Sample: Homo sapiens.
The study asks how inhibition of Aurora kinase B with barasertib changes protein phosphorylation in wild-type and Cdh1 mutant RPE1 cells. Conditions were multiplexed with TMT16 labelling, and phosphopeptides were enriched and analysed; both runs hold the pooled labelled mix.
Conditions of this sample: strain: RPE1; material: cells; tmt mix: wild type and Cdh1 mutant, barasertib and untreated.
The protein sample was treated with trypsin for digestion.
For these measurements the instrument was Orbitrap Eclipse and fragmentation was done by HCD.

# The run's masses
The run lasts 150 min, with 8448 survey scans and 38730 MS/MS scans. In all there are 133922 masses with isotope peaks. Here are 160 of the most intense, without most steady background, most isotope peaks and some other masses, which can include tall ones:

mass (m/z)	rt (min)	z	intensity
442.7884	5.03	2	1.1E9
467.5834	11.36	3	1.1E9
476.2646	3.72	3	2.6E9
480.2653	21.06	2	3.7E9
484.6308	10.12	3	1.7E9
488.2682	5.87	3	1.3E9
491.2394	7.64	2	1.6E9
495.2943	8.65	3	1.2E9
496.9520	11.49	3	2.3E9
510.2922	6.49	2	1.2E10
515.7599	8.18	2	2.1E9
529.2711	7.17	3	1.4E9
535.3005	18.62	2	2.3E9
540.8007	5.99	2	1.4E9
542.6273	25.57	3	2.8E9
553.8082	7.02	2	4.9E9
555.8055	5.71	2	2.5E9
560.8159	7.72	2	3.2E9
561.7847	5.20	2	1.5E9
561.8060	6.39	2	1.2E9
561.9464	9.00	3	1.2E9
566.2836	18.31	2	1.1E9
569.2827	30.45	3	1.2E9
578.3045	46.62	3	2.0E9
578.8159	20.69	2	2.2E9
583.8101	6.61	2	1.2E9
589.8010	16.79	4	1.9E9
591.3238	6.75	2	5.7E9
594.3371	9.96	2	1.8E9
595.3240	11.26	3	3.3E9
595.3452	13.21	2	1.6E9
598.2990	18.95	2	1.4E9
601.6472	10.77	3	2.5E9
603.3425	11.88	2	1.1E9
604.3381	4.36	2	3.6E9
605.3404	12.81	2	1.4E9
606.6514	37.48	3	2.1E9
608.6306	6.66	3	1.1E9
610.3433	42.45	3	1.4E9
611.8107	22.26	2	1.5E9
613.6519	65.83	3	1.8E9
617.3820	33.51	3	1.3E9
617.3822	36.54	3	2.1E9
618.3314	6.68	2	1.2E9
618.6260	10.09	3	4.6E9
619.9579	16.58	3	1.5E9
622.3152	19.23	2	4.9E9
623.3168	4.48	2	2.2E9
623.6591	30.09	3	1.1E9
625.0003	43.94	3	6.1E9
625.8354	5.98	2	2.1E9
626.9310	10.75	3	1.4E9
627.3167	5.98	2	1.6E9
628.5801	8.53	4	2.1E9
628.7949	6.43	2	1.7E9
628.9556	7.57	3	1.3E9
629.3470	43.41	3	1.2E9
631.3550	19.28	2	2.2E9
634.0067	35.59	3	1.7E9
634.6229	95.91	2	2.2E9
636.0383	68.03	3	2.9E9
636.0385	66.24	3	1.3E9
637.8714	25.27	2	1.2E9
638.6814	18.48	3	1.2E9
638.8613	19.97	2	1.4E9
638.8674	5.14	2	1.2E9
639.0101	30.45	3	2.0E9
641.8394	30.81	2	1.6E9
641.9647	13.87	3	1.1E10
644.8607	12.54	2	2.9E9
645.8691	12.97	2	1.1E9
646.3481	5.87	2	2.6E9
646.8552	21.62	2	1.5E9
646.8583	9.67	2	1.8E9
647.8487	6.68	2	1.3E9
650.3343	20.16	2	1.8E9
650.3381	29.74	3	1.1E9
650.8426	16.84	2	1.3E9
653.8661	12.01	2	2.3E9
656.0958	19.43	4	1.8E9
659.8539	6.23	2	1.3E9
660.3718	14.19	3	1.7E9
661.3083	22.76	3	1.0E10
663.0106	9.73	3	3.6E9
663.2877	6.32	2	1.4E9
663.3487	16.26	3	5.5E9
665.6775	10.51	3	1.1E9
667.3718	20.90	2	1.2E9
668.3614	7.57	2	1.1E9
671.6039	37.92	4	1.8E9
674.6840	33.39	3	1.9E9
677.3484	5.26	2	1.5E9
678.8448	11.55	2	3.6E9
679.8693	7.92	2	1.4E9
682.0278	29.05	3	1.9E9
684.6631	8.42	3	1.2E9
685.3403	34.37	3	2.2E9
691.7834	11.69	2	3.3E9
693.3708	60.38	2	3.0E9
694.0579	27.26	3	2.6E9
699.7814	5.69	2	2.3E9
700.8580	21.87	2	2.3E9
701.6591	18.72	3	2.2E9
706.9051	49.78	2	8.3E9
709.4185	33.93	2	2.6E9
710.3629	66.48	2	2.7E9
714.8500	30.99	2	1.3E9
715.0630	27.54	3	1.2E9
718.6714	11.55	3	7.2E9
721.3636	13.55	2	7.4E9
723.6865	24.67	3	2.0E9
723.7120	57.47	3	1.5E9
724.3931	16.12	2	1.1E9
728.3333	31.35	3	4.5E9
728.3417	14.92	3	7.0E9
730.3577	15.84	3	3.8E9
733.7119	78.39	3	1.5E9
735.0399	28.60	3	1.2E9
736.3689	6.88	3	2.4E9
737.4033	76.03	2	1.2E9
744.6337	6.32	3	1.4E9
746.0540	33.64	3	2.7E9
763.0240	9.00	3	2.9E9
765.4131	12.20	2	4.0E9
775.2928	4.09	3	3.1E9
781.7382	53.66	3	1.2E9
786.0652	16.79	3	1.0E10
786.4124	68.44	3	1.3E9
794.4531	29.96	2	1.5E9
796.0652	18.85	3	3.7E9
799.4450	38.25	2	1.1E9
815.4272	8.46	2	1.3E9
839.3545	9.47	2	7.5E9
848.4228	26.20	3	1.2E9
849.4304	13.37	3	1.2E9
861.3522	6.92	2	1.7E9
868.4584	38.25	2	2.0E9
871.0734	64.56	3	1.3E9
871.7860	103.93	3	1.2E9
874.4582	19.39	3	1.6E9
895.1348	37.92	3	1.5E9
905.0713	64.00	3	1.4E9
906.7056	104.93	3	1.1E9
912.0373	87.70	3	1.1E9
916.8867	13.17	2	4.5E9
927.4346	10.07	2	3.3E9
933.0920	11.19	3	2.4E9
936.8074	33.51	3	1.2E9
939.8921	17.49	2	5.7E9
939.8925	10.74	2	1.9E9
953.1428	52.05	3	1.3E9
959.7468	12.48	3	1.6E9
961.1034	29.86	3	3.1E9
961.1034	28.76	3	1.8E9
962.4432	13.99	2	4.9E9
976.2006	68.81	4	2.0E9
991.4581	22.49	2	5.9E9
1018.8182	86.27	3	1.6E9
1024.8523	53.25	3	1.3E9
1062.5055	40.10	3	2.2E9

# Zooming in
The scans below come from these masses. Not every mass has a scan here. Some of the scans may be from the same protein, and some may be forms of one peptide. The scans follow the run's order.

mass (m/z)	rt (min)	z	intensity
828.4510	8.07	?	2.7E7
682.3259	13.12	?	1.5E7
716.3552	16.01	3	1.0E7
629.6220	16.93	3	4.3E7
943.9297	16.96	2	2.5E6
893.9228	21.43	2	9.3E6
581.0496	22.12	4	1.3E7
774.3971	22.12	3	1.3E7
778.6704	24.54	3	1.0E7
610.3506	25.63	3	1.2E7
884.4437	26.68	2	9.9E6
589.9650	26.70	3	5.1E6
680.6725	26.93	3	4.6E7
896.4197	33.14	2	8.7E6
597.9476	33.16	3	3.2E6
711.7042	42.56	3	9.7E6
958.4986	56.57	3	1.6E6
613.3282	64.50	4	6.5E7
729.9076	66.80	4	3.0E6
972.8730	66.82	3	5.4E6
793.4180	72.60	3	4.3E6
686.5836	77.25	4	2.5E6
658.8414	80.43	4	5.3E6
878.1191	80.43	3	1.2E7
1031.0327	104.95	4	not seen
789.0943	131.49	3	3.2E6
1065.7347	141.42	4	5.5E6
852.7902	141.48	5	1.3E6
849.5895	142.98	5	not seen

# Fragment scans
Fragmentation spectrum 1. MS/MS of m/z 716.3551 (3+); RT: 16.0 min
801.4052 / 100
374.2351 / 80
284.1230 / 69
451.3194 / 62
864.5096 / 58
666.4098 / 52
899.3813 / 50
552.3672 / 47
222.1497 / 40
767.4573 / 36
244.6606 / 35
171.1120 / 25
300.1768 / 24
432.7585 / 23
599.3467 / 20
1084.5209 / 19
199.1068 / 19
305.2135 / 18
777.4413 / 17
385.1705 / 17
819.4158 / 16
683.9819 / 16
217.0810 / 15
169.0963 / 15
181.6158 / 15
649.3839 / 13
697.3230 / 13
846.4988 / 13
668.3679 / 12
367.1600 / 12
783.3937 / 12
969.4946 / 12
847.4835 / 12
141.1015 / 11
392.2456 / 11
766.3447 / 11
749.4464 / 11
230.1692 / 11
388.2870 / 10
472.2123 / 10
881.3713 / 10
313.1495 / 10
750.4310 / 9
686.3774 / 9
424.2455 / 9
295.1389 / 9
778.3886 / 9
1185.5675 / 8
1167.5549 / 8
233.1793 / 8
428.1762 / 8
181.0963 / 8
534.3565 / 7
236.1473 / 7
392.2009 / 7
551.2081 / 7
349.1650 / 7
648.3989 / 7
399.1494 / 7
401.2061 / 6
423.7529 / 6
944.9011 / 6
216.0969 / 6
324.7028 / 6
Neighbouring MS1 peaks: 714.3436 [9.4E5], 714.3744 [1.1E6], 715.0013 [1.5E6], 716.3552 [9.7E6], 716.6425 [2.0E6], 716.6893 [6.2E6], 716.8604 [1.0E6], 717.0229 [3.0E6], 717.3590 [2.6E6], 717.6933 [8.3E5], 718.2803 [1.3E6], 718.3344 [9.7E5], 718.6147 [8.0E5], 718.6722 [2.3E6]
Fragment ions: 801.4052 b5-H3PO4+, 284.1230 int(DPA), 451.3194 y1+, 864.5096 y5+, 666.4098 y3+, 899.3813 b5+, 552.3672 y2+, 767.4573 y4+, 171.1120 int(TP-CO), 432.7585 y5++, 599.3467 b3-H3PO4+, 1084.5209 b8-H3PO4+, 199.1068 int(TP), 305.2135 cleaved tag, 385.1705 int(PADT), 217.0810 int(DT), 169.0963 int(PA), 649.3839 y3-NH3+, 697.3230 b3+, 846.4988 y5-H2O+, 969.4946 b7-H3PO4+, 847.4835 y5-NH3+, 141.1015 int(PA-CO), 766.3447 b4-H2O+, 749.4464 y4-H2O+, 472.2123 b1+, 881.3713 b5-H2O+, 313.1495 int(PQS), 750.4310 y4-NH3+, 686.3774 b4-H3PO4+, 424.2455 y5-NH3++, 295.1389 int(PQS-H2O), 1185.5675 b9-H3PO4+, 428.1762 int(PQSD), 181.0963 int(TP-H2O), 534.3565 y2-H2O+, 648.3989 y3-H2O+, 399.1494 int(DPAD), 423.7529 y5-H2O++, 216.0969 int(QS), 324.7028 y3-H2O++
Peptide: (tmtpro)-S(ph)PQSDPADTPTNTK(tmtpro), high, 99%

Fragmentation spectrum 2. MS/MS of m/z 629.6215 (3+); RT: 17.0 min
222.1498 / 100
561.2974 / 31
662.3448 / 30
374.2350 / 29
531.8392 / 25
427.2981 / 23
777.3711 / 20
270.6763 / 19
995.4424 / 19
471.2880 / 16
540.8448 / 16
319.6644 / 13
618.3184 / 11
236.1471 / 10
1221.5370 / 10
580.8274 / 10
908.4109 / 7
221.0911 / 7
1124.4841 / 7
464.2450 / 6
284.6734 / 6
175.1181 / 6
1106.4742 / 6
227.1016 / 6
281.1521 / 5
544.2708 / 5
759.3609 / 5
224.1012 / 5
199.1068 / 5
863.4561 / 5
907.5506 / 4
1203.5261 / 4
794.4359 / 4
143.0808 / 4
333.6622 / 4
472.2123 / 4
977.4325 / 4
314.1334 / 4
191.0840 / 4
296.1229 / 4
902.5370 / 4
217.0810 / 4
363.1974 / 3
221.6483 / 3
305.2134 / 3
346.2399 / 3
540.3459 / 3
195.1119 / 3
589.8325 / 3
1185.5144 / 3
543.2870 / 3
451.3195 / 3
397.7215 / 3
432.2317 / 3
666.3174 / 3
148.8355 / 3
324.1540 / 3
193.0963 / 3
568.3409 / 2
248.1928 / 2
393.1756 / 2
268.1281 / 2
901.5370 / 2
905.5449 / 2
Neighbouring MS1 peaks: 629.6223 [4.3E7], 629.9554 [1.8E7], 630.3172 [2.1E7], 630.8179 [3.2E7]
Fragment ions: 561.2974 y5+, 662.3448 y6+, 777.3711 y7+, 995.4424 y9+, 471.2880 b2-H3PO4+, 1221.5370 y11+, 908.4109 y8+, 1124.4841 y10+, 464.2450 y4+, 175.1181 y1+, 1106.4742 y10-H2O+, 281.1521 y5++, 544.2708 y5-NH3+, 759.3609 y7-H2O+, 1203.5261 y11-H2O+, 794.4359 b5-H3PO4+, 472.2123 b1+, 977.4325 y9-H2O+, 314.1334 int(PES), 296.1229 int(PES-H2O), 363.1974 y3+, 305.2134 cleaved tag, 543.2870 y5-H2O+, 666.3174 b3+, 324.1540 int(PPE), 568.3409 b3-H3PO4+
Peptide: (tmtpro)-S(ph)PPPESMDTPTSTR, high, 99%

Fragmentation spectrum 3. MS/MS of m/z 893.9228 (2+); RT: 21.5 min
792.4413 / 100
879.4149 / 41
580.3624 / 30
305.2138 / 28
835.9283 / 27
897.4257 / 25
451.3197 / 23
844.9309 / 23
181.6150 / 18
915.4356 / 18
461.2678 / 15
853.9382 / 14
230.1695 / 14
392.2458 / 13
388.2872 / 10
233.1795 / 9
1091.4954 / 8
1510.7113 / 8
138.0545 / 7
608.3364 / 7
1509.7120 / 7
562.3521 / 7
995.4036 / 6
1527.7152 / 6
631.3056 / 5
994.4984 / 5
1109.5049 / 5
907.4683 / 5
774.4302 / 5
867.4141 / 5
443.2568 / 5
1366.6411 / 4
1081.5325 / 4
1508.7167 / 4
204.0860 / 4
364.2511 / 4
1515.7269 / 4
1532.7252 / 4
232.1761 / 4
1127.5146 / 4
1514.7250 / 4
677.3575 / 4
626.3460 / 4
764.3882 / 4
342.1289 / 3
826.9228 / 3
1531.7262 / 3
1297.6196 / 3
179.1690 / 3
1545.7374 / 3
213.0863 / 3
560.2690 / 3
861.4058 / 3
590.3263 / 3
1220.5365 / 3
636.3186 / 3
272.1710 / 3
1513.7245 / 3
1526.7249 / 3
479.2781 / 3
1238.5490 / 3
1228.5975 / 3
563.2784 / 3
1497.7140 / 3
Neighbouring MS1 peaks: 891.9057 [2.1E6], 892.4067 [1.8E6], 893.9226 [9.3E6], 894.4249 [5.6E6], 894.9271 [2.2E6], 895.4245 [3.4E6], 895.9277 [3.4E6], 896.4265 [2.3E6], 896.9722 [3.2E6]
Fragment ions: 792.4413 y4+, 580.3624 y2+, 305.2138 cleaved tag, 897.4257 b6-H3PO4+, 451.3197 y1+, 844.9309 parent-H3PO4++, 461.2678 b2-H3PO4+, 392.2458 b1+, 608.3364 b3-H3PO4+, 562.3521 y2-H2O+, 995.4036 b6+, 994.4984 y6+, 1109.5049 b8-H3PO4+, 907.4683 y5+, 774.4302 y4-H2O+, 1081.5325 y7+, 364.2511 a1+, 342.1289 int(PDE), 1297.6196 y9-H3PO4+, 213.0863 int(DP), 1238.5490 b9-H3PO4+, 1228.5975 y8+
Peptide: (tmtpro)-SS(ph)FSSDPDEK(tmtpro), medium, 65% or (tmtpro)-SSFS(ph)SDPDEK(tmtpro), very low, 30%
The peaks do not settle the modification site.

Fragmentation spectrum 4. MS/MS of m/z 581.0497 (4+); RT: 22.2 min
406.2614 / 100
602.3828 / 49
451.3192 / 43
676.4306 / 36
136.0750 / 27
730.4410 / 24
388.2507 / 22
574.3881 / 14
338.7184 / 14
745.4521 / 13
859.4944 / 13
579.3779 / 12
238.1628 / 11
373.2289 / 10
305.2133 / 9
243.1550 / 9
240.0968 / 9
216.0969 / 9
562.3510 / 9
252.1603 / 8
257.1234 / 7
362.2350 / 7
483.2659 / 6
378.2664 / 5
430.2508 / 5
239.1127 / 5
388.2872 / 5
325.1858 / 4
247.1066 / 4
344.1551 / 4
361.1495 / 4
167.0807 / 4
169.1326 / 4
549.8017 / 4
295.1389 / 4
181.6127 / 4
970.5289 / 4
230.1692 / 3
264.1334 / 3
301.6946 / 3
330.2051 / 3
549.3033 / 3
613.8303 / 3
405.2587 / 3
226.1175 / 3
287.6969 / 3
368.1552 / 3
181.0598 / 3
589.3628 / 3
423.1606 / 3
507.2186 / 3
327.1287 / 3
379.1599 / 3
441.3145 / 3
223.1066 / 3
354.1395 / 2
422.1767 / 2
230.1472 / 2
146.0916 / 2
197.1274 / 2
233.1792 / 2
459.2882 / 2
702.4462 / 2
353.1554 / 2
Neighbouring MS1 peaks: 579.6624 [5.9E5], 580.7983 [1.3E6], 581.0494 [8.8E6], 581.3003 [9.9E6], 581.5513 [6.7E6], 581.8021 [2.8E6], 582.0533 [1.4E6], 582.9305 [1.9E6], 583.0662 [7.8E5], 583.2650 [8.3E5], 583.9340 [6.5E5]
Fragment ions: 406.2614 b1+, 602.3828 b3+, 451.3192 y1+, 676.4306 y3+, 136.0750 imm Y, 730.4410 b4+, 574.3881 a3+, 338.7184 y3++, 745.4521 y4-H3PO4+, 859.4944 y5-H3PO4+, 579.3779 y2+, 373.2289 y4-H3PO4++, 305.2133 cleaved tag, 216.0969 int(SQ), 562.3510 y2-NH3+, 257.1234 int(QQ), 378.2664 a1+, 430.2508 y5-H3PO4++, 325.1858 int(PVQ), 344.1551 int(SQQ), 361.1495 int(QYS-H2O), 169.1326 int(PV-CO), 330.2051 y3-NH3++, 226.1175 int(PQ), 507.2186 int(QYSQ), 379.1599 int(QYS), 197.1274 int(PV), 702.4462 a4+
Peptide: (tmtpro)-TPVQYSQQQNS(ph)PQK(tmtpro), high, 99%

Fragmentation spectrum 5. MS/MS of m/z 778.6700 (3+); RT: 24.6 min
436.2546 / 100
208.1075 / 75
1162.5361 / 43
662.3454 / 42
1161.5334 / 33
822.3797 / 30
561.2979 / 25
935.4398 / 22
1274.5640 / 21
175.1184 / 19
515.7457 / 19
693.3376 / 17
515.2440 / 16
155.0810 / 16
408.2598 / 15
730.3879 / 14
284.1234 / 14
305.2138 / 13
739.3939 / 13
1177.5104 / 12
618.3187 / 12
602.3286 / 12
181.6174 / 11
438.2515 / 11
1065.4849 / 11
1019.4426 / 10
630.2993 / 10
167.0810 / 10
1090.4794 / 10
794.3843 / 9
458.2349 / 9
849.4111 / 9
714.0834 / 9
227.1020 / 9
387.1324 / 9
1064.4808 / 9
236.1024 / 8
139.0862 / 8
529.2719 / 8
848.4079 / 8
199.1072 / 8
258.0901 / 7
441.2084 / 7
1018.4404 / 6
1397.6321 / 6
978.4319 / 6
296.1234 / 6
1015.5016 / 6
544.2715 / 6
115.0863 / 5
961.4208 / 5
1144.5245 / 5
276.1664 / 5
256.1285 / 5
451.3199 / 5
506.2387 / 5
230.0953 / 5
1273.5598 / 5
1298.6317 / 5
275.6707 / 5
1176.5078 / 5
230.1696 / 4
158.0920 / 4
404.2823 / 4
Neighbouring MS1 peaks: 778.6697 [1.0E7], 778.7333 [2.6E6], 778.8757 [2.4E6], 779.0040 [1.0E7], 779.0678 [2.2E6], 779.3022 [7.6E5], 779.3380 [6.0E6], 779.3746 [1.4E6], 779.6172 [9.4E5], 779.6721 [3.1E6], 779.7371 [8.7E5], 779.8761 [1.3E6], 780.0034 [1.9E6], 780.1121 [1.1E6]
Fragment ions: 436.2546 b1+, 1162.5361 y11+ 13C, 662.3454 y6+, 1161.5334 y11+, 822.3797 b4+, 561.2979 y5+, 935.4398 y9+, 175.1184 y1+, 693.3376 b3+, 408.2598 a1+, 305.2138 cleaved tag, 1065.4849 y10+ 13C, 794.3843 a4+, 849.4111 y8+ 13C, 387.1324 int(PC(cam)E), 1064.4808 y10+, 848.4079 y8+, 978.4319 b6-H3PO4+, 544.2715 y5-NH3+, 276.1664 y2+, 158.0920 y1-NH3+
Peptide: (tmtpro)-MPC(cam)ESS(ph)PPESADTPTSTR, medium, 75% or (tmtpro)-MPC(cam)ES(ph)SPPESADTPTSTR, very low, 25%
The peaks do not settle the modification site.

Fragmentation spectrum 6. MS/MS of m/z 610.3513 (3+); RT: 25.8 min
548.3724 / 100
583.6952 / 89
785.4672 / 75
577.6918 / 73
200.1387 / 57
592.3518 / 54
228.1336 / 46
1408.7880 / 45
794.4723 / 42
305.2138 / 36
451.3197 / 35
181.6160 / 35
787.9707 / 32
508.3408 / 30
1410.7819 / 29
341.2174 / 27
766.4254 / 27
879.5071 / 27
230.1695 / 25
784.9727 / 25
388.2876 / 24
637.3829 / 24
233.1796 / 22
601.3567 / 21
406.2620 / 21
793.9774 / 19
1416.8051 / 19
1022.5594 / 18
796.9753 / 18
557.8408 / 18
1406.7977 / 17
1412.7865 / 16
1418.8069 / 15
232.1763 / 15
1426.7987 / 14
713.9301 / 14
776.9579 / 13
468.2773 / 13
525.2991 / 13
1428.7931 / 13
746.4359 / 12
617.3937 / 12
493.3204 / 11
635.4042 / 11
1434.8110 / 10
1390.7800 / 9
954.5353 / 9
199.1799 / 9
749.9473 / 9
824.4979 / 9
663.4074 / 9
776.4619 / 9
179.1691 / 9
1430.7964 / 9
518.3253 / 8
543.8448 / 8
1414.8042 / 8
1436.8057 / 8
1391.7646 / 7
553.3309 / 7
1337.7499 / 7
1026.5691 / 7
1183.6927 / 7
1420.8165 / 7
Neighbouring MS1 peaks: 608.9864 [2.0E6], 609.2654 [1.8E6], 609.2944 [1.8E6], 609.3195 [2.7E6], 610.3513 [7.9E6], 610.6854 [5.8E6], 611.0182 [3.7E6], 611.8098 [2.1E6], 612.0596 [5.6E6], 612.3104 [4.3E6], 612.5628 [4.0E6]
Fragment ions: 548.3724 y2+, 577.6918 parent-H3PO4+++, 592.3518 b5-H3PO4++, 305.2138 cleaved tag, 451.3197 y1+, 406.2620 b1+, 557.8408 b4++, 746.4359 y4-H3PO4+, 617.3937 y3-H3PO4+, 493.3204 b3++, 663.4074 y6-H3PO4++, 553.3309 b2+, 1183.6927 b5-H3PO4+
Peptide: (tmtpro)-TFK(tmtpro)ES(ph)PK(tmtpro), high, 99%

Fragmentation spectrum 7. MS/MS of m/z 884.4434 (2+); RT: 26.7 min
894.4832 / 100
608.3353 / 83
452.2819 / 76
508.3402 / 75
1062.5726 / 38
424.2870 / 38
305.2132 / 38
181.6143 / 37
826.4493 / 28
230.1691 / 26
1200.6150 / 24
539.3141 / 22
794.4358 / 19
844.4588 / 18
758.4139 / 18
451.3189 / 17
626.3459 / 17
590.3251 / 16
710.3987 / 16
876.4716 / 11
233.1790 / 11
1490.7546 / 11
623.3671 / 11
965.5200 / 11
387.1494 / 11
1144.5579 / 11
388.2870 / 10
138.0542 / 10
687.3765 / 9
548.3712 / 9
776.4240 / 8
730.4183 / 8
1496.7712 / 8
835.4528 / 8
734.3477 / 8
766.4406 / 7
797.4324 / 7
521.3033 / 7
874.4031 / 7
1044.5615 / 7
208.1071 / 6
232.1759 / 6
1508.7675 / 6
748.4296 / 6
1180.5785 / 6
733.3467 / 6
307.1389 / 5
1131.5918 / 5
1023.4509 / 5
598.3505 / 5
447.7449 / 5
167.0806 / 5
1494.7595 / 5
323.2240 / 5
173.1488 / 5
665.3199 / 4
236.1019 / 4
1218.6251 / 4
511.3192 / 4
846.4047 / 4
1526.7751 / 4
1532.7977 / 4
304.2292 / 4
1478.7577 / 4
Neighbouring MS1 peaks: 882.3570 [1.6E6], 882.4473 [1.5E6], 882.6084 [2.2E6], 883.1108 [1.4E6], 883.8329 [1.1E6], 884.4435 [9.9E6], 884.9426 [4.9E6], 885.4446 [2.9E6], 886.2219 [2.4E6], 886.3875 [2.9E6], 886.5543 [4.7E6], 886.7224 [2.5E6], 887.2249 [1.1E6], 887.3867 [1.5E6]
Fragment ions: 894.4832 y6+, 608.3353 b3-H3PO4+, 452.2819 b1+, 508.3402 y2+, 1062.5726 y8+, 424.2870 a1+, 305.2132 cleaved tag, 539.3141 b2+, 451.3189 y1+, 710.3987 y4+, 876.4716 y6-H2O+, 623.3671 y3+, 965.5200 y7+, 387.1494 int(PSSD), 776.4240 b5-H3PO4+, 835.4528 parent-H3PO4++, 797.4324 y5+, 521.3033 b2-H2O+, 874.4031 b5+, 1044.5615 y8-H2O+, 1131.5918 y9-H3PO4+, 447.7449 y6++, 1218.6251 y10-H3PO4+, 511.3192 a2+, 846.4047 a5+
Peptide: (tmtpro)-FSS(ph)PAPSSDGK(tmtpro), high, 99%

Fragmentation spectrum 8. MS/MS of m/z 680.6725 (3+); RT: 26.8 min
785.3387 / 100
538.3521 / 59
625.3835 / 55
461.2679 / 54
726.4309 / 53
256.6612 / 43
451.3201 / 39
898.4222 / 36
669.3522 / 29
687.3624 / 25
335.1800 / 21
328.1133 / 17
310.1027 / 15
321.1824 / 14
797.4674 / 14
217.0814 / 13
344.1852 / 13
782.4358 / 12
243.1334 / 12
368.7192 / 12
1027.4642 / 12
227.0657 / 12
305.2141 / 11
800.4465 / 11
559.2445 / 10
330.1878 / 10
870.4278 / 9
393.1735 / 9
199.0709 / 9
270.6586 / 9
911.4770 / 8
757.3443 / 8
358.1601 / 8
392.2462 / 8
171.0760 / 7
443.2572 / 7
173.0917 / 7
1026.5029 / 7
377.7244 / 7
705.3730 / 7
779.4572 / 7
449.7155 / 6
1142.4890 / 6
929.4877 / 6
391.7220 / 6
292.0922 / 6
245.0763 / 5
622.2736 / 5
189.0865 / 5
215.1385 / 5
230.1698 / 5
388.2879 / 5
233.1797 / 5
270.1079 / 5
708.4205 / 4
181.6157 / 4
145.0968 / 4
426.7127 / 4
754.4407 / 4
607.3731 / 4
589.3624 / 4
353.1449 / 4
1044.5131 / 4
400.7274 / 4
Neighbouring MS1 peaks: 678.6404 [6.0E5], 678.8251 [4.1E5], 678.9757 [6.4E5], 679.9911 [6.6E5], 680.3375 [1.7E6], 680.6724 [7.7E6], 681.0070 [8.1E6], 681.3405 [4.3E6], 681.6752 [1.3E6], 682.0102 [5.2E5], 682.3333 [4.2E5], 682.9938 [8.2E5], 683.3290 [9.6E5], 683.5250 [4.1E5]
Fragment ions: 785.3387 b4+, 538.3521 y2+, 625.3835 y3+, 461.2679 b2-H3PO4+, 726.4309 y4+, 451.3201 y1+, 898.4222 b5+, 687.3624 b4-H3PO4+, 797.4674 y5+, 217.0814 int(DT), 243.1334 int(EL), 1027.4642 b6+, 227.0657 int(ED-H2O), 305.2141 cleaved tag, 800.4465 b5-H3PO4+, 559.2445 b2+, 870.4278 a5+, 199.0709 int(DT-H2O), 757.3443 a4+, 358.1601 int(LED), 392.2462 b1+, 171.0760 int(TS-H2O), 173.0917 int(TA), 779.4572 y5-H2O+, 1142.4890 b7+, 929.4877 b6-H3PO4+, 245.0763 int(ED), 189.0865 int(TS), 215.1385 int(EL-CO), 708.4205 y4-H2O+, 145.0968 int(TA-CO), 607.3731 y3-H2O+, 1044.5131 b7-H3PO4+
Peptide: (tmtpro)-SS(ph)PELEDTATSSK(tmtpro), high, 98%

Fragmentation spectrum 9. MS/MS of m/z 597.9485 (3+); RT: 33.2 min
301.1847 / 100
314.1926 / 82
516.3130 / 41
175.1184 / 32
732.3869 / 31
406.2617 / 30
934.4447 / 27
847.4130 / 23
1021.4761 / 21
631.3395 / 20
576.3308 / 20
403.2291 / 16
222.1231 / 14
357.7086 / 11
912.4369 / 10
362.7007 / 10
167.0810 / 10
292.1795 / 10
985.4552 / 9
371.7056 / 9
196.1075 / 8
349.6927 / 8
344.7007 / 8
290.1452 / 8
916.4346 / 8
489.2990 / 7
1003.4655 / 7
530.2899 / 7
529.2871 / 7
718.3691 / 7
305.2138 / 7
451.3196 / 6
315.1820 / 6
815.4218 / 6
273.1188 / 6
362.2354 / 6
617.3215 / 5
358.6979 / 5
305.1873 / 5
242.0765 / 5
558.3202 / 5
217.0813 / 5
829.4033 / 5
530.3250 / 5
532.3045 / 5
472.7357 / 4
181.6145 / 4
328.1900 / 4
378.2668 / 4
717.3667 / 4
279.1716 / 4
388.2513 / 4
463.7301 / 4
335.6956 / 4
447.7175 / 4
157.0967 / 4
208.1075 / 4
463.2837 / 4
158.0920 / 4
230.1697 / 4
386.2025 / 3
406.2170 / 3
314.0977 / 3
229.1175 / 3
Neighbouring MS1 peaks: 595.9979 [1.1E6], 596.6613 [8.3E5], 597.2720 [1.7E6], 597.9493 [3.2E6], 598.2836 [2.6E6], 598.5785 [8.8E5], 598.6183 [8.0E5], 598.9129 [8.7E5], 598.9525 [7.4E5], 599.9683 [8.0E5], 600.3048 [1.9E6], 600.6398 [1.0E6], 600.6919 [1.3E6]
Fragment ions: 516.3130 y4+, 175.1184 y1+, 732.3869 y6+, 406.2617 b1+, 934.4447 y8+, 847.4130 y7+, 1021.4761 y9+, 631.3395 y5+, 576.3308 b3-H3PO4+, 403.2291 y3+, 290.1452 y2+, 916.4346 y8-H2O+, 489.2990 b2-H2O+, 1003.4655 y9-H2O+, 305.2138 cleaved tag, 273.1188 y2-NH3+, 217.0813 int(DT), 829.4033 y7-H2O+, 378.2668 a1+, 158.0920 y1-NH3+, 386.2025 y3-NH3+, 229.1175 int(DL)
Peptide: (tmtpro)-TTS(ph)PSSDTDLLDR, medium, 75% or (tmtpro)-TT(ph)SPSSDTDLLDR, very low, 25%
The peaks do not settle the modification site.

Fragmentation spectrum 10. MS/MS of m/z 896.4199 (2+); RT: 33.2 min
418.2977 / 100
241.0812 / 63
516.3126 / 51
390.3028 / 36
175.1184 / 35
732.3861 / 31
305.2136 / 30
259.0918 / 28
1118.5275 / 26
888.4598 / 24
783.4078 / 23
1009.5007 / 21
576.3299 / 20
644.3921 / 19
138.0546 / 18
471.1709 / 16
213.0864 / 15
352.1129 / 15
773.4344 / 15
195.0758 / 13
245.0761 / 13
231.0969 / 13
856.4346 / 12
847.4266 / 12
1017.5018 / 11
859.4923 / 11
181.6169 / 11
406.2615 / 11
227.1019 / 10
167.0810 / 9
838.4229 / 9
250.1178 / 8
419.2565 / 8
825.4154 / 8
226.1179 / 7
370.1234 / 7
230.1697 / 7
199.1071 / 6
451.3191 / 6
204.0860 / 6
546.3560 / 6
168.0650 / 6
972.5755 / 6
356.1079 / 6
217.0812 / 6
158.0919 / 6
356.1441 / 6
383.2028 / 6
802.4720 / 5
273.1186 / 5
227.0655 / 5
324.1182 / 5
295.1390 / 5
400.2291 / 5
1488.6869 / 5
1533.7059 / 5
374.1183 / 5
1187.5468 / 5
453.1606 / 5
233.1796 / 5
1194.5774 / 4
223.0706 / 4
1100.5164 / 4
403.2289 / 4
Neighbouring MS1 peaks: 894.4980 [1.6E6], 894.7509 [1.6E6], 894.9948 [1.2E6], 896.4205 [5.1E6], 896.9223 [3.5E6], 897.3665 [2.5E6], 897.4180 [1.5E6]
Fragment ions: 516.3126 y4+, 175.1184 y1+, 732.3861 y6+, 305.2136 cleaved tag, 1118.5275 y10+, 576.3299 b3-H3PO4+, 406.2615 b1+, 158.0919 y1-NH3+, 273.1186 y2-NH3+, 1187.5468 y11-H3PO4+, 1100.5164 y10-H2O+, 403.2289 y3+
Peptide: (tmtpro)-TTS(ph)PSSDTDLLDR, fairly high, 95%

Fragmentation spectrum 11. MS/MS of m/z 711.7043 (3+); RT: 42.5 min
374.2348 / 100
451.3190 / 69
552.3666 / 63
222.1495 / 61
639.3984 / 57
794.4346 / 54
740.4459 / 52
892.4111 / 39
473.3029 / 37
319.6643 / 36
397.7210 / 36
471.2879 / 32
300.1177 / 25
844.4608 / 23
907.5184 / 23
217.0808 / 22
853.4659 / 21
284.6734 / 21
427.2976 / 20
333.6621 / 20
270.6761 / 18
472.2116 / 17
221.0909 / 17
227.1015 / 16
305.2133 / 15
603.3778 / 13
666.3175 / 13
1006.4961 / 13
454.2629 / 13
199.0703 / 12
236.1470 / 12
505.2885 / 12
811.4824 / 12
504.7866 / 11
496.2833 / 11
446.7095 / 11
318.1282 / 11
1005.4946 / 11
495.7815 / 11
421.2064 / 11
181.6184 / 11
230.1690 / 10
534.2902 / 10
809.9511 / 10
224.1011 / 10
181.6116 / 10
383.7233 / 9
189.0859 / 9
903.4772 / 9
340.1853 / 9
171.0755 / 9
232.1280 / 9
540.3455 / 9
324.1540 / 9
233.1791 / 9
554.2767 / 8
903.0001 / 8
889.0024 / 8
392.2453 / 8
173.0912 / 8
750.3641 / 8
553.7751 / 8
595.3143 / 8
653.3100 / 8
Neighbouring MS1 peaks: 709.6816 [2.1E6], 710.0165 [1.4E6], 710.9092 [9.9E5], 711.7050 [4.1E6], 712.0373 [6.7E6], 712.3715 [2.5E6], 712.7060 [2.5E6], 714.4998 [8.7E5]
Fragment ions: 451.3190 y1+, 552.3666 y2+, 639.3984 y3+, 794.4346 b5-H3PO4+, 740.4459 y4+, 892.4111 b5+, 471.2879 b2-H3PO4+, 300.1177 int(TDT-H2O), 907.5184 b6-H3PO4+, 472.2116 b1+, 305.2133 cleaved tag, 666.3175 b3+, 1006.4961 b6+ 13C, 811.4824 y5+, 318.1282 int(TDT), 1005.4946 b6+, 421.2064 int(PPPE), 534.2902 int(PPPEL), 340.1853 int(PEL), 324.1540 int(PPE), 653.3100 int(PPELTD)
Peptide: (tmtpro)-S(ph)PPPELTDTATSTK(tmtpro), high, 99%

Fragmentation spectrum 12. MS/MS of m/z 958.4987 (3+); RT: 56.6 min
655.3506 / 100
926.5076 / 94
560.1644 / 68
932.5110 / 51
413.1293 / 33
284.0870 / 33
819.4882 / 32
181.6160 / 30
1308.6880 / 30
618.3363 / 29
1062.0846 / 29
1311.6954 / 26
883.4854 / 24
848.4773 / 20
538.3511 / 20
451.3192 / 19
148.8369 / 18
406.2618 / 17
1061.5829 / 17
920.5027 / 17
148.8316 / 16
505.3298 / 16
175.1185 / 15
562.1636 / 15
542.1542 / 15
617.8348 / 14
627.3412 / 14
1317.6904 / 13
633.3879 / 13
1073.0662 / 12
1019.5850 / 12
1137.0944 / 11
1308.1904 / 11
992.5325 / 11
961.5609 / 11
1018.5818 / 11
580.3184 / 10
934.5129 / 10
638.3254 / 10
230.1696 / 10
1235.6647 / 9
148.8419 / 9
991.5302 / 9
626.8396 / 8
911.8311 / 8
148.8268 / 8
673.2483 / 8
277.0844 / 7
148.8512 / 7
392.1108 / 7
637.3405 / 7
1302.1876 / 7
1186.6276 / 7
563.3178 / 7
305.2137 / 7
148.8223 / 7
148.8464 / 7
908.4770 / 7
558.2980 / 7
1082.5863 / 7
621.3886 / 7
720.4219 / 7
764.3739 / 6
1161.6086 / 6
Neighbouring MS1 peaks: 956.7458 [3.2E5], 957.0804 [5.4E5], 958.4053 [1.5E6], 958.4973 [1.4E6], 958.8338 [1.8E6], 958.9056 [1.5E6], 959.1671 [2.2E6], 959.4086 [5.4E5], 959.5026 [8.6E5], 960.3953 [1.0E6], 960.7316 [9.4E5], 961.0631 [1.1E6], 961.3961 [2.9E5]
Fragment ions: 655.3506 y6+, 932.5110 b15-H2O++, 848.4773 b5+, 406.2618 b1+, 505.3298 b2+, 175.1185 y1+, 617.8348 y12-H3PO4++, 633.3879 b3+, 1019.5850 b7+ 13C, 992.5325 y10-H3PO4+ 13C, 961.5609 b6+, 1018.5818 b7+, 638.3254 y6-NH3+, 991.5302 y10-H3PO4+, 637.3405 y6-H2O+, 305.2137 cleaved tag, 558.2980 y5+, 720.4219 b4+
Peptide: (tmtpro)-TVQSQIGPPLTDSRPLGS(ph)PPNATR, fairly high, 95%

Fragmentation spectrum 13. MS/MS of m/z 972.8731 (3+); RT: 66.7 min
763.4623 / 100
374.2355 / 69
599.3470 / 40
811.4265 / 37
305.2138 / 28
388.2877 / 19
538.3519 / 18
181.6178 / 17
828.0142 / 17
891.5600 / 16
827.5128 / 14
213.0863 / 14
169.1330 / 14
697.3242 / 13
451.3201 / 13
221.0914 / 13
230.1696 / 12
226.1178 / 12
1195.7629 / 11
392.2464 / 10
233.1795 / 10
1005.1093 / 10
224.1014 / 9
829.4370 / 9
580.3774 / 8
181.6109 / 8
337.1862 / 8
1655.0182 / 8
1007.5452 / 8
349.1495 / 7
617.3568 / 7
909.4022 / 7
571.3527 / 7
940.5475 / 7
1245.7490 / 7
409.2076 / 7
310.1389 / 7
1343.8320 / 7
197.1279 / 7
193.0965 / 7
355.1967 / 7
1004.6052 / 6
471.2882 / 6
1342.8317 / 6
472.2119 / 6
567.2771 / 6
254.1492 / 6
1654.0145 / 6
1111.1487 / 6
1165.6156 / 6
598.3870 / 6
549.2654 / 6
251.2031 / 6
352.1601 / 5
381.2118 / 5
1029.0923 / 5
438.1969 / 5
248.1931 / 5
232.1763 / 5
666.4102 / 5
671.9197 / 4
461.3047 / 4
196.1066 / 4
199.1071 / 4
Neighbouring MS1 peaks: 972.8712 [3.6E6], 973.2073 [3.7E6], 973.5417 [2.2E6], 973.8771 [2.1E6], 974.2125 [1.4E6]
Fragment ions: 763.4623 y4+, 599.3470 b3-H3PO4+, 811.4265 b5-H3PO4+, 305.2138 cleaved tag, 538.3519 y2+, 828.0142 y9++ 13C, 891.5600 int(PTIFK(tmtpro)), 827.5128 y9++, 213.0863 int(PD), 169.1330 int(PV-CO), 697.3242 b3+, 451.3201 y1+, 226.1178 int(PQ), 1195.7629 y5+, 1005.1093 y13++ 13C, 580.3774 int(FK(tmtpro)), 1655.0182 y9+ 13C, 1007.5452 b7-H3PO4+, 909.4022 b5+, 409.2076 int(PDPV), 310.1389 int(PDP), 1343.8320 y6+ 13C, 197.1279 int(PV), 355.1967 int(PVGT), 1004.6052 y13++, 471.2882 b2-H3PO4+, 1342.8317 y6+, 472.2119 b1+, 567.2771 int(PDPVGT), 254.1492 int(PVG), 1654.0145 y9+, 1165.6156 b9-H3PO4+, 598.3870 y5++, 438.1969 int(PQPD), 666.4102 y3+, 671.9197 y6++, 199.1071 int(TP)
Peptide: (tmtpro)-S(ph)PQPDPVGTPTIFK(tmtpro)PQSK(tmtpro), high, 99%

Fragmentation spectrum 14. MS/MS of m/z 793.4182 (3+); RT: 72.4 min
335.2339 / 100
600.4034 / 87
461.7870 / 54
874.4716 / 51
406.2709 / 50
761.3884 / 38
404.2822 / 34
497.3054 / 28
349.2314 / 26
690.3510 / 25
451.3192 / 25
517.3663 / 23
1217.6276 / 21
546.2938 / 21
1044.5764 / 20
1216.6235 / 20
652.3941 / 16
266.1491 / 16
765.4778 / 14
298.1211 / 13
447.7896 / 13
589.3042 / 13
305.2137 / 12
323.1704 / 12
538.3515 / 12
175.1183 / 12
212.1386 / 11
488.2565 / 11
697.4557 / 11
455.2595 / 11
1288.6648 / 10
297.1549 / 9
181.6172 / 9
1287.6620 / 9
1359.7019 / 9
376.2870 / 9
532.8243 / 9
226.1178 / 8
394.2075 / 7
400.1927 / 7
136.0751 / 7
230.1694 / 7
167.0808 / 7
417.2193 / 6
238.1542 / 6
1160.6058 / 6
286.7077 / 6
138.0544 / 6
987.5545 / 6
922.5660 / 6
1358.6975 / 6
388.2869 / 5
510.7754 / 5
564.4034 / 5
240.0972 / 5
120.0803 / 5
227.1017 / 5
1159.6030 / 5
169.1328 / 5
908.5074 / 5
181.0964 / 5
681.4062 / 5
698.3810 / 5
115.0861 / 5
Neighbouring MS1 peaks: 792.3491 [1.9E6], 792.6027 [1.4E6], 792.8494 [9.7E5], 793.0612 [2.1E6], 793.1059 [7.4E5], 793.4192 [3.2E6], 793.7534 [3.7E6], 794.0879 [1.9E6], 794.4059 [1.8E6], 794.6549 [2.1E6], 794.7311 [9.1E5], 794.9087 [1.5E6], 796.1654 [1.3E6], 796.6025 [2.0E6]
Fragment ions: 600.4034 b3-H3PO4+, 874.4716 y8+, 761.3884 y7+, 404.2822 b1+, 690.3510 y6+, 517.3663 b2+, 1217.6276 y12+ 13C, 1044.5764 y10+, 1216.6235 y12+, 589.3042 y5+, 305.2137 cleaved tag, 323.1704 int(PPQ), 175.1183 y1+, 488.2565 y4+, 697.4557 b4-H3PO4+, 1288.6648 y13+ 13C, 297.1549 int(PQA), 1287.6620 y13+, 1359.7019 y14+ 13C, 376.2870 a1+, 394.2075 int(PPQA), 400.1927 y3-NH3+, 417.2193 y3+, 1160.6058 y11+ 13C, 987.5545 y9+, 922.5660 b6-H3PO4+, 1358.6975 y14+, 1159.6030 y11+, 698.3810 b3+
Peptide: (tmtpro)-VLT(ph)PPQAAGDGILATTANQR, high, 99%

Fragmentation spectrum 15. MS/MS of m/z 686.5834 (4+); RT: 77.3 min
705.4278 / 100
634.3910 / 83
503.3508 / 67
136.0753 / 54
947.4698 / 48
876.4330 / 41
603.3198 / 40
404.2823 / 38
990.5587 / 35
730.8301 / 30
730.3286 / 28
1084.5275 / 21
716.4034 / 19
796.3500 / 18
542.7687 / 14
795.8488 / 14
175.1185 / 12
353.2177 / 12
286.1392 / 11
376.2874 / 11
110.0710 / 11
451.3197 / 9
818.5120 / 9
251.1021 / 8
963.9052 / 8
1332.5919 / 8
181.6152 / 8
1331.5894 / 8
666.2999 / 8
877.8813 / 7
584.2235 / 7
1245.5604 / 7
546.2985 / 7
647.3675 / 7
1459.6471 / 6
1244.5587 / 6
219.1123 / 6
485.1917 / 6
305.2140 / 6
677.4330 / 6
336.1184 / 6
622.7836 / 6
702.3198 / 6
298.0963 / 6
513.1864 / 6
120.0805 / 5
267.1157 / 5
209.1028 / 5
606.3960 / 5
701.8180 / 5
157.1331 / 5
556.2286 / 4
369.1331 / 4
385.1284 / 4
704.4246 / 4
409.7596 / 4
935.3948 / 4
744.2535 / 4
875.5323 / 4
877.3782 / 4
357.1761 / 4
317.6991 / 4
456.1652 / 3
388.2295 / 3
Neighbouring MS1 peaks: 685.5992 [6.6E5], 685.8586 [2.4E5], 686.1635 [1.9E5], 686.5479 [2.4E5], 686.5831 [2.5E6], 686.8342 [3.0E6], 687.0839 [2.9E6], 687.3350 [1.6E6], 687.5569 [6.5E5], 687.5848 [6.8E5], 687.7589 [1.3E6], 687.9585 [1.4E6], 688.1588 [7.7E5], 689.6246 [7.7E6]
Fragment ions: 705.4278 b4+, 634.3910 b3+, 503.3508 b2+, 136.0753 imm Y, 947.4698 y9+, 876.4330 y8+, 603.3198 y6+, 404.2823 b1+, 990.5587 b7+, 730.8301 y14++ 13C, 730.3286 y14++, 1084.5275 y10+, 716.4034 y7+, 796.3500 y15++ 13C, 542.7687 y10++, 795.8488 y15++, 175.1185 y1+, 286.1392 int(LGD), 376.2874 a1+, 110.0710 imm H, 818.5120 b5+, 1332.5919 y12+ 13C, 1331.5894 y12+, 666.2999 y12++, 877.8813 y16++ 13C, 1245.5604 y11+ 13C, 546.2985 y5+, 1459.6471 y14+, 1244.5587 y11+, 305.2140 cleaved tag, 677.4330 a4+, 336.1184 int(GDY), 622.7836 y11++, 702.3198 y13++ 13C, 298.0963 int(C(cam)H), 209.1028 int(HA), 606.3960 a3+, 701.8180 y13++, 369.1331 int(C(cam)HA), 385.1284 int(SC(cam)H), 875.5323 b6+, 877.3782 y16++, 357.1761 int(ALGD), 456.1652 int(ASC(cam)H), 388.2295 y3+
Peptide: (tmtpro)-VVMALGDYMGASC(cam)HAC(cam)IGGTNVR, high, 99%

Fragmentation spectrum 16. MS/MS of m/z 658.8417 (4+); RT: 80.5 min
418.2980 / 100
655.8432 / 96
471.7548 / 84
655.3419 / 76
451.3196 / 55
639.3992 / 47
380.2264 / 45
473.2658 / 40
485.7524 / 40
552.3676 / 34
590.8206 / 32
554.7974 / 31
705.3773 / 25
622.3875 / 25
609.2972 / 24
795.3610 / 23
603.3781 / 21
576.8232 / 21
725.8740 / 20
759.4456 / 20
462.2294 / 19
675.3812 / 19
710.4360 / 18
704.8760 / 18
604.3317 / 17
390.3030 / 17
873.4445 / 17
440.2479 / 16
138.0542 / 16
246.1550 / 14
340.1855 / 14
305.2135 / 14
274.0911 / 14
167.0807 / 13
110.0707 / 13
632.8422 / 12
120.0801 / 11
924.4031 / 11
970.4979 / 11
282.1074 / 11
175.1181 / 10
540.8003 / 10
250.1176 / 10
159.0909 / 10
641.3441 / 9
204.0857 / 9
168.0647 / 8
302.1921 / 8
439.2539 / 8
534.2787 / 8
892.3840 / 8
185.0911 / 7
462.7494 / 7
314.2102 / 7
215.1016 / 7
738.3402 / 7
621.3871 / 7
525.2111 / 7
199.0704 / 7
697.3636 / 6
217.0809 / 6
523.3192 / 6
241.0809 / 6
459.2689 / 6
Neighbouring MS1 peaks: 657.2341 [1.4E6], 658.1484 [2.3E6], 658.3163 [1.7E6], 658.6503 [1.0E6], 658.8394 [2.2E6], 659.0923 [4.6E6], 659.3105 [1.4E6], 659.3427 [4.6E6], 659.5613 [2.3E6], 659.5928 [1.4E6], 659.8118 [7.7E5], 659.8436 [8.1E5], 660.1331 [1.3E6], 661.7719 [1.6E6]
Fragment ions: 418.2980 b1+, 451.3196 y1+, 639.3992 y3+, 552.3676 y2+, 675.3812 b3+, 710.4360 y4+, 390.3030 a1+, 873.4445 b5-H3PO4+, 340.1855 int(PLE), 305.2135 cleaved tag, 970.4979 b6-H3PO4+, 439.2539 int(PLEV), 621.3871 y3-H2O+
Peptide: (tmtpro)-IPC(cam)ES(ph)PPLEVVDTTASTK(tmtpro), fairly high, 90%

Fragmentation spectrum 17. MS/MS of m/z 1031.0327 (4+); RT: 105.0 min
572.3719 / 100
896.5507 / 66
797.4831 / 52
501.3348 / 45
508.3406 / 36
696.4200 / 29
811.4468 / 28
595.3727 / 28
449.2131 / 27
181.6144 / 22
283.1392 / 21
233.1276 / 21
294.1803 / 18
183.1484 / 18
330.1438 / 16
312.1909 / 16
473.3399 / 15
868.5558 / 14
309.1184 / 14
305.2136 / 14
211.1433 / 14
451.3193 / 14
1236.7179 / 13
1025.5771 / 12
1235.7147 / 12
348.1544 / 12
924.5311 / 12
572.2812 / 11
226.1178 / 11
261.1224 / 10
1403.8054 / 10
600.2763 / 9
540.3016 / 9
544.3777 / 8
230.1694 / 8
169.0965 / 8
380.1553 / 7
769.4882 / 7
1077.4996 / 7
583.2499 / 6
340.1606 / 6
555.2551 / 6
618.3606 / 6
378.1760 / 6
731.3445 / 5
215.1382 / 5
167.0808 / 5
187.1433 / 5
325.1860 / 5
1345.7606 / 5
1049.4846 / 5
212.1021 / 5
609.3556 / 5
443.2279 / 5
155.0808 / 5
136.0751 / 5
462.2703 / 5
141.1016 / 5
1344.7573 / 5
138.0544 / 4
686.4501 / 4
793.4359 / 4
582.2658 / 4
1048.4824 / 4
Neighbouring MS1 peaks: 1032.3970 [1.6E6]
Fragment ions: no assignments
Peptide: unassigned

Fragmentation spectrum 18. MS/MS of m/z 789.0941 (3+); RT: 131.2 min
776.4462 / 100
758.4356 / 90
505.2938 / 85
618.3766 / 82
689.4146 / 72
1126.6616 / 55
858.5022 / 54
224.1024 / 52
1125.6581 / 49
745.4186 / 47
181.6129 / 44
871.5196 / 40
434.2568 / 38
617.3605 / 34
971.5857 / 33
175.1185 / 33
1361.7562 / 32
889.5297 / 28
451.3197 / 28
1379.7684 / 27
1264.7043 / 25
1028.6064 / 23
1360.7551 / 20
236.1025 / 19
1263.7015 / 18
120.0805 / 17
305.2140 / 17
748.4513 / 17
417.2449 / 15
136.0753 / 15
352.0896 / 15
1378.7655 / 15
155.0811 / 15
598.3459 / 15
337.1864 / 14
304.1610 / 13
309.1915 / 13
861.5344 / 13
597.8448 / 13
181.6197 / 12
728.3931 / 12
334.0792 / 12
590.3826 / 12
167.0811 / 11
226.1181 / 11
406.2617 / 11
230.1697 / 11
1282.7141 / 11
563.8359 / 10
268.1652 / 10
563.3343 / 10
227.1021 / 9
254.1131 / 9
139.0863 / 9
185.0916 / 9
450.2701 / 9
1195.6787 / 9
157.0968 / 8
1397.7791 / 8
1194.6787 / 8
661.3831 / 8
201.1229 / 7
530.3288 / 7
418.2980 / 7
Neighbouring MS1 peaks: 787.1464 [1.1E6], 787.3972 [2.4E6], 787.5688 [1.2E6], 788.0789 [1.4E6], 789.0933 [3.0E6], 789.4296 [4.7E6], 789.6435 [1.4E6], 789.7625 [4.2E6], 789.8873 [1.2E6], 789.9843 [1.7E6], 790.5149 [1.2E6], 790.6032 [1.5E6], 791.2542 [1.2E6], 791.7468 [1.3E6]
Fragment ions: 776.4462 b5+, 758.4356 b5-H2O+, 505.2938 b2+, 618.3766 b3+, 689.4146 b4+, 1126.6616 y10+ 13C, 858.5022 y7+, 1125.6581 y10+, 745.4186 y6+, 871.5196 b6-H2O+, 434.2568 b1+, 617.3605 y5+, 971.5857 y8+, 175.1185 y1+, 889.5297 b6+, 1028.6064 y9+, 305.2140 cleaved tag, 748.4513 a5+, 417.2449 y3+, 352.0896 int(PSS(ph)), 1378.7655 y13-H3PO4+, 155.0811 int(PG), 598.3459 y11-H3PO4++ 13C, 304.1610 y2+, 861.5344 a6+, 597.8448 y11-H3PO4++, 728.3931 y6-NH3+, 334.0792 int(PSS(ph)-H2O), 590.3826 a3+, 167.0811 int(PS-H2O), 406.2617 a1+, 563.8359 y10++ 13C, 268.1652 int(PGL), 563.3343 y10++, 185.0916 int(PS), 1195.6787 y11-H3PO4+ 13C, 157.0968 int(PS-CO), 1194.6787 y11-H3PO4+, 201.1229 int(SL), 530.3288 y4+
Peptide: (tmtpro)-EALASLPSS(ph)PGLLQSLLER, fairly high, 95%

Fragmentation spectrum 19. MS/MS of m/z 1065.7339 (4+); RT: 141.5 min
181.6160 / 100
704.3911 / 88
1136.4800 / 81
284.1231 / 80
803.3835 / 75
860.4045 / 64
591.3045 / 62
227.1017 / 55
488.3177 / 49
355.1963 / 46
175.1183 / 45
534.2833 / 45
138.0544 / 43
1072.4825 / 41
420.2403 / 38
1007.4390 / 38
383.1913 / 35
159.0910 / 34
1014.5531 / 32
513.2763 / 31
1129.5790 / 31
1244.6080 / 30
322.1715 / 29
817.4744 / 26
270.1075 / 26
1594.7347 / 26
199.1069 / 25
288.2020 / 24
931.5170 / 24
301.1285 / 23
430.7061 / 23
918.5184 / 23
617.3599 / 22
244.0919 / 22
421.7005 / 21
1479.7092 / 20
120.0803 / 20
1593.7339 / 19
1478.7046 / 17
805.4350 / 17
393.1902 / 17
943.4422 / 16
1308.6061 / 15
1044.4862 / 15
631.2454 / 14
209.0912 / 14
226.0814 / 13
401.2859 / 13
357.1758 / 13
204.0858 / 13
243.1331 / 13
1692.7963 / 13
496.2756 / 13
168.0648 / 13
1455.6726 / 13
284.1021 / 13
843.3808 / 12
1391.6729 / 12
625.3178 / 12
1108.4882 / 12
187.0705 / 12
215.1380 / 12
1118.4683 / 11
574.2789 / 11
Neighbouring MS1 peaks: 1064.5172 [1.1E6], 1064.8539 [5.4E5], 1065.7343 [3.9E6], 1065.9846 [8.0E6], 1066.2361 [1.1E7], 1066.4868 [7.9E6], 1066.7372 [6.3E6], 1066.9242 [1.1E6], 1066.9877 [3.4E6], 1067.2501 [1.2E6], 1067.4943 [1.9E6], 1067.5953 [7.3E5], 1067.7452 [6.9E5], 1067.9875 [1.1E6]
Fragment ions: 704.3911 y6+, 1136.4800 b8+, 284.1231 int(PEG), 803.3835 b5+, 860.4045 b6+, 591.3045 b3+, 227.1017 int(EP), 488.3177 y4+, 175.1183 y1+, 534.2833 b2+, 1072.4825 b8-CH4SO+, 420.2403 b1+, 1007.4390 b7+, 383.1913 int(PEGV), 159.0910 imm W, 1014.5531 y9-CH4SO+, 1129.5790 y10-CH4SO+, 1244.6080 y11-CH4SO+, 817.4744 y7+, 270.1075 int(GPD), 1594.7347 y14-CH4SO+ 13C, 199.1069 int(EP-CO), 288.2020 y2+, 931.5170 y8+, 301.1285 int(NW), 617.3599 y5+, 244.0919 int(NE), 1479.7092 y13-CH4SO+ 13C, 120.0803 imm F, 1593.7339 y14-CH4SO+, 1478.7046 y13-CH4SO+, 943.4422 b7-CH4SO+, 1308.6061 y11+, 209.0912 int(EP-H2O), 226.0814 int(NE-H2O), 401.2859 y3+, 357.1758 int(NEI), 243.1331 int(IE), 1692.7963 y15-CH4SO+, 496.2756 int(PEGVI), 1455.6726 y12+, 843.3808 b6-NH3+, 1391.6729 y12-CH4SO+, 625.3178 int(PEGVIE), 1108.4882 a8+, 187.0705 int(EG), 215.1380 int(IE-CO), 1118.4683 b8-H2O+, 574.2789 b3-NH3+
Peptide: (tmtpro)-DNGPDGM(ox)EPEGVIESNWNEIVDSFDDM(ox)NLSESLLR, high, 99%

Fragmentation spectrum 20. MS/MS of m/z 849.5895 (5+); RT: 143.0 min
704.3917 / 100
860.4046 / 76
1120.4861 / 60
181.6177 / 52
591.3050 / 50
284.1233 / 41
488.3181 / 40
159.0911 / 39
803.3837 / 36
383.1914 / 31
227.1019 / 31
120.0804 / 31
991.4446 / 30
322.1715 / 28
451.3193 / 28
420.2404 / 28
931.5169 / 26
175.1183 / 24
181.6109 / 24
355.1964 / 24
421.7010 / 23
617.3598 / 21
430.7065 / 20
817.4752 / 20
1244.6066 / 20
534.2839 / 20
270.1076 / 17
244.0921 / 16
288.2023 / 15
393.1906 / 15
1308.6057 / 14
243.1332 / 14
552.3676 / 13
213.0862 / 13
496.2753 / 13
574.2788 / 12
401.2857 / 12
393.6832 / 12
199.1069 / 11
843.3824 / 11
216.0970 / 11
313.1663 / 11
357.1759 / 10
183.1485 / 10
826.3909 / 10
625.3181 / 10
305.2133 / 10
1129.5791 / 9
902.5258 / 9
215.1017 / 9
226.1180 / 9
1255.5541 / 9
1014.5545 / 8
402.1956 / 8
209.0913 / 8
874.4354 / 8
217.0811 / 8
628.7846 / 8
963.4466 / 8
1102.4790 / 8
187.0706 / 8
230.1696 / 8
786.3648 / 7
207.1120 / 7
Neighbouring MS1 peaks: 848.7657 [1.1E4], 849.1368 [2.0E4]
Compared with scan 19, this peptide measures about 16.00 Da lighter. Recurring here: scan 19's y2+, y3+, y4+, y5+, y6+, y7+, y8+ and y11+. Shifted by that mass: scan 19's b7+ to 991.4446, b8+ to 1120.4861.
Fragment ions: 704.3917 y6+, 860.4046 b6+, 1120.4861 b8+, 591.3050 b3+, 284.1233 int(PEG), 488.3181 y4+, 159.0911 imm W, 803.3837 b5+, 383.1914 int(PEGV), 227.1019 int(EP), 120.0804 imm F, 991.4446 b7+, 420.2404 b1+, 931.5169 y8+, 175.1183 y1+, 617.3598 y5+, 817.4752 y7+, 1244.6066 y11-CH4SO+, 534.2839 b2+, 270.1076 int(GPD), 244.0921 int(NE), 288.2023 y2+, 1308.6057 y11+, 243.1332 int(IE), 213.0862 int(PD), 496.2753 int(PEGVI), 574.2788 b3-NH3+, 401.2857 y3+, 199.1069 int(EP-CO), 843.3824 b6-NH3+, 216.0970 int(NE-CO), 357.1759 int(NEI), 625.3181 int(PEGVIE), 305.2133 cleaved tag, 1129.5791 y10-CH4SO+, 215.1017 int(VD), 1014.5545 y9-CH4SO+, 209.0913 int(EP-H2O), 217.0811 int(ES), 963.4466 a7+, 1102.4790 b8-H2O+, 187.0706 int(EG)
Peptide: (tmtpro)-DNGPDGMEPEGVIESNWNEIVDSFDDM(ox)NLSESLLR, fairly high, 90%

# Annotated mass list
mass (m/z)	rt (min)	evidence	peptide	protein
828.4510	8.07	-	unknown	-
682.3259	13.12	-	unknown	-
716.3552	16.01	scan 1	(tmtpro)-S(ph)PQSDPADTPTNTK(tmtpro)	MKI67
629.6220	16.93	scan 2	(tmtpro)-S(ph)PPPESMDTPTSTR	MKI67
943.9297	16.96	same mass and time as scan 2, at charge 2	(tmtpro)-S(ph)PPPESMDTPTSTR	MKI67
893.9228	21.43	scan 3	(tmtpro)-SS(ph)FSSDPDEK(tmtpro) (site uncertain)	MKI67
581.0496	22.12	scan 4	(tmtpro)-TPVQYSQQQNS(ph)PQK(tmtpro)	MKI67
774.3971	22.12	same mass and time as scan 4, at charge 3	(tmtpro)-TPVQYSQQQNS(ph)PQK(tmtpro)	MKI67
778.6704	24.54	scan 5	(tmtpro)-MPC(cam)ESS(ph)PPESADTPTSTR (site uncertain)	MKI67
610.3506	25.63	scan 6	(tmtpro)-TFK(tmtpro)ES(ph)PK(tmtpro)	MKI67
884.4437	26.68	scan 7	(tmtpro)-FSS(ph)PAPSSDGK(tmtpro)	PHF12
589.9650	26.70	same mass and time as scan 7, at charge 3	(tmtpro)-FSS(ph)PAPSSDGK(tmtpro)	PHF12
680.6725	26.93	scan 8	(tmtpro)-SS(ph)PELEDTATSSK(tmtpro)	MKI67
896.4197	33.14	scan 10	(tmtpro)-TTS(ph)PSSDTDLLDR	PHF12
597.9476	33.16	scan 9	(tmtpro)-TTS(ph)PSSDTDLLDR (site uncertain)	PHF12
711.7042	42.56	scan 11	(tmtpro)-S(ph)PPPELTDTATSTK(tmtpro)	MKI67
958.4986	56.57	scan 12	(tmtpro)-TVQSQIGPPLTDSRPLGS(ph)PPNATR	PHF12
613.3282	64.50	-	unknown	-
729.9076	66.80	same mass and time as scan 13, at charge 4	(tmtpro)-S(ph)PQPDPVGTPTIFK(tmtpro)PQSK(tmtpro)	MKI67
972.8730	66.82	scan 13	(tmtpro)-S(ph)PQPDPVGTPTIFK(tmtpro)PQSK(tmtpro)	MKI67
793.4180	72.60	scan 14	(tmtpro)-VLT(ph)PPQAAGDGILATTANQR	PHF12
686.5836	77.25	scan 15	(tmtpro)-VVMALGDYMGASC(cam)HAC(cam)IGGTNVR	EIF4A1
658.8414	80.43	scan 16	(tmtpro)-IPC(cam)ES(ph)PPLEVVDTTASTK(tmtpro)	MKI67
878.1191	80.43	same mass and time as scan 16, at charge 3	(tmtpro)-IPC(cam)ES(ph)PPLEVVDTTASTK(tmtpro)	MKI67
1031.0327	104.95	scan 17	unknown	-
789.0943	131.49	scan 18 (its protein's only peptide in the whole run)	(tmtpro)-EALASLPSS(ph)PGLLQSLLER	KDM5C (rests on one peptide)
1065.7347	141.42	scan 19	(tmtpro)-DNGPDGM(ox)EPEGVIESNWNEIVDSFDDM(ox)NLSESLLR	EIF4A1
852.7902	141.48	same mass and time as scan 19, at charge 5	(tmtpro)-DNGPDGM(ox)EPEGVIESNWNEIVDSFDDM(ox)NLSESLLR	EIF4A1
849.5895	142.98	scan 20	(tmtpro)-DNGPDGMEPEGVIESNWNEIVDSFDDM(ox)NLSESLLR	EIF4A1

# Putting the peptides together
- Scans 1, 2, 3, 4, 5, 6, 8, 11, 13 and 16: 10 peptides of Proliferation marker protein Ki-67 (MKI67, P46013). These scans cover residues 127-136, 347-360, 1067-1073, 1371-1388, 1861-1874, 2105-2118, 2223-2240, 2588-2601, 2704-2721 and 2827-2839 of its 3256 residues.
- Scans 7, 9, 10, 12 and 14: 4 peptides of PHD finger protein 12 (PHF12, Q96QT6). These scans cover residues 129-141 and 645-699 of its 1004 residues.
- Scans 15, 19 and 20: 2 peptides of Eukaryotic initiation factor 4A-I (EIF4A1, P60842). These scans cover residues 11-45 and 119-141 of its 406 residues.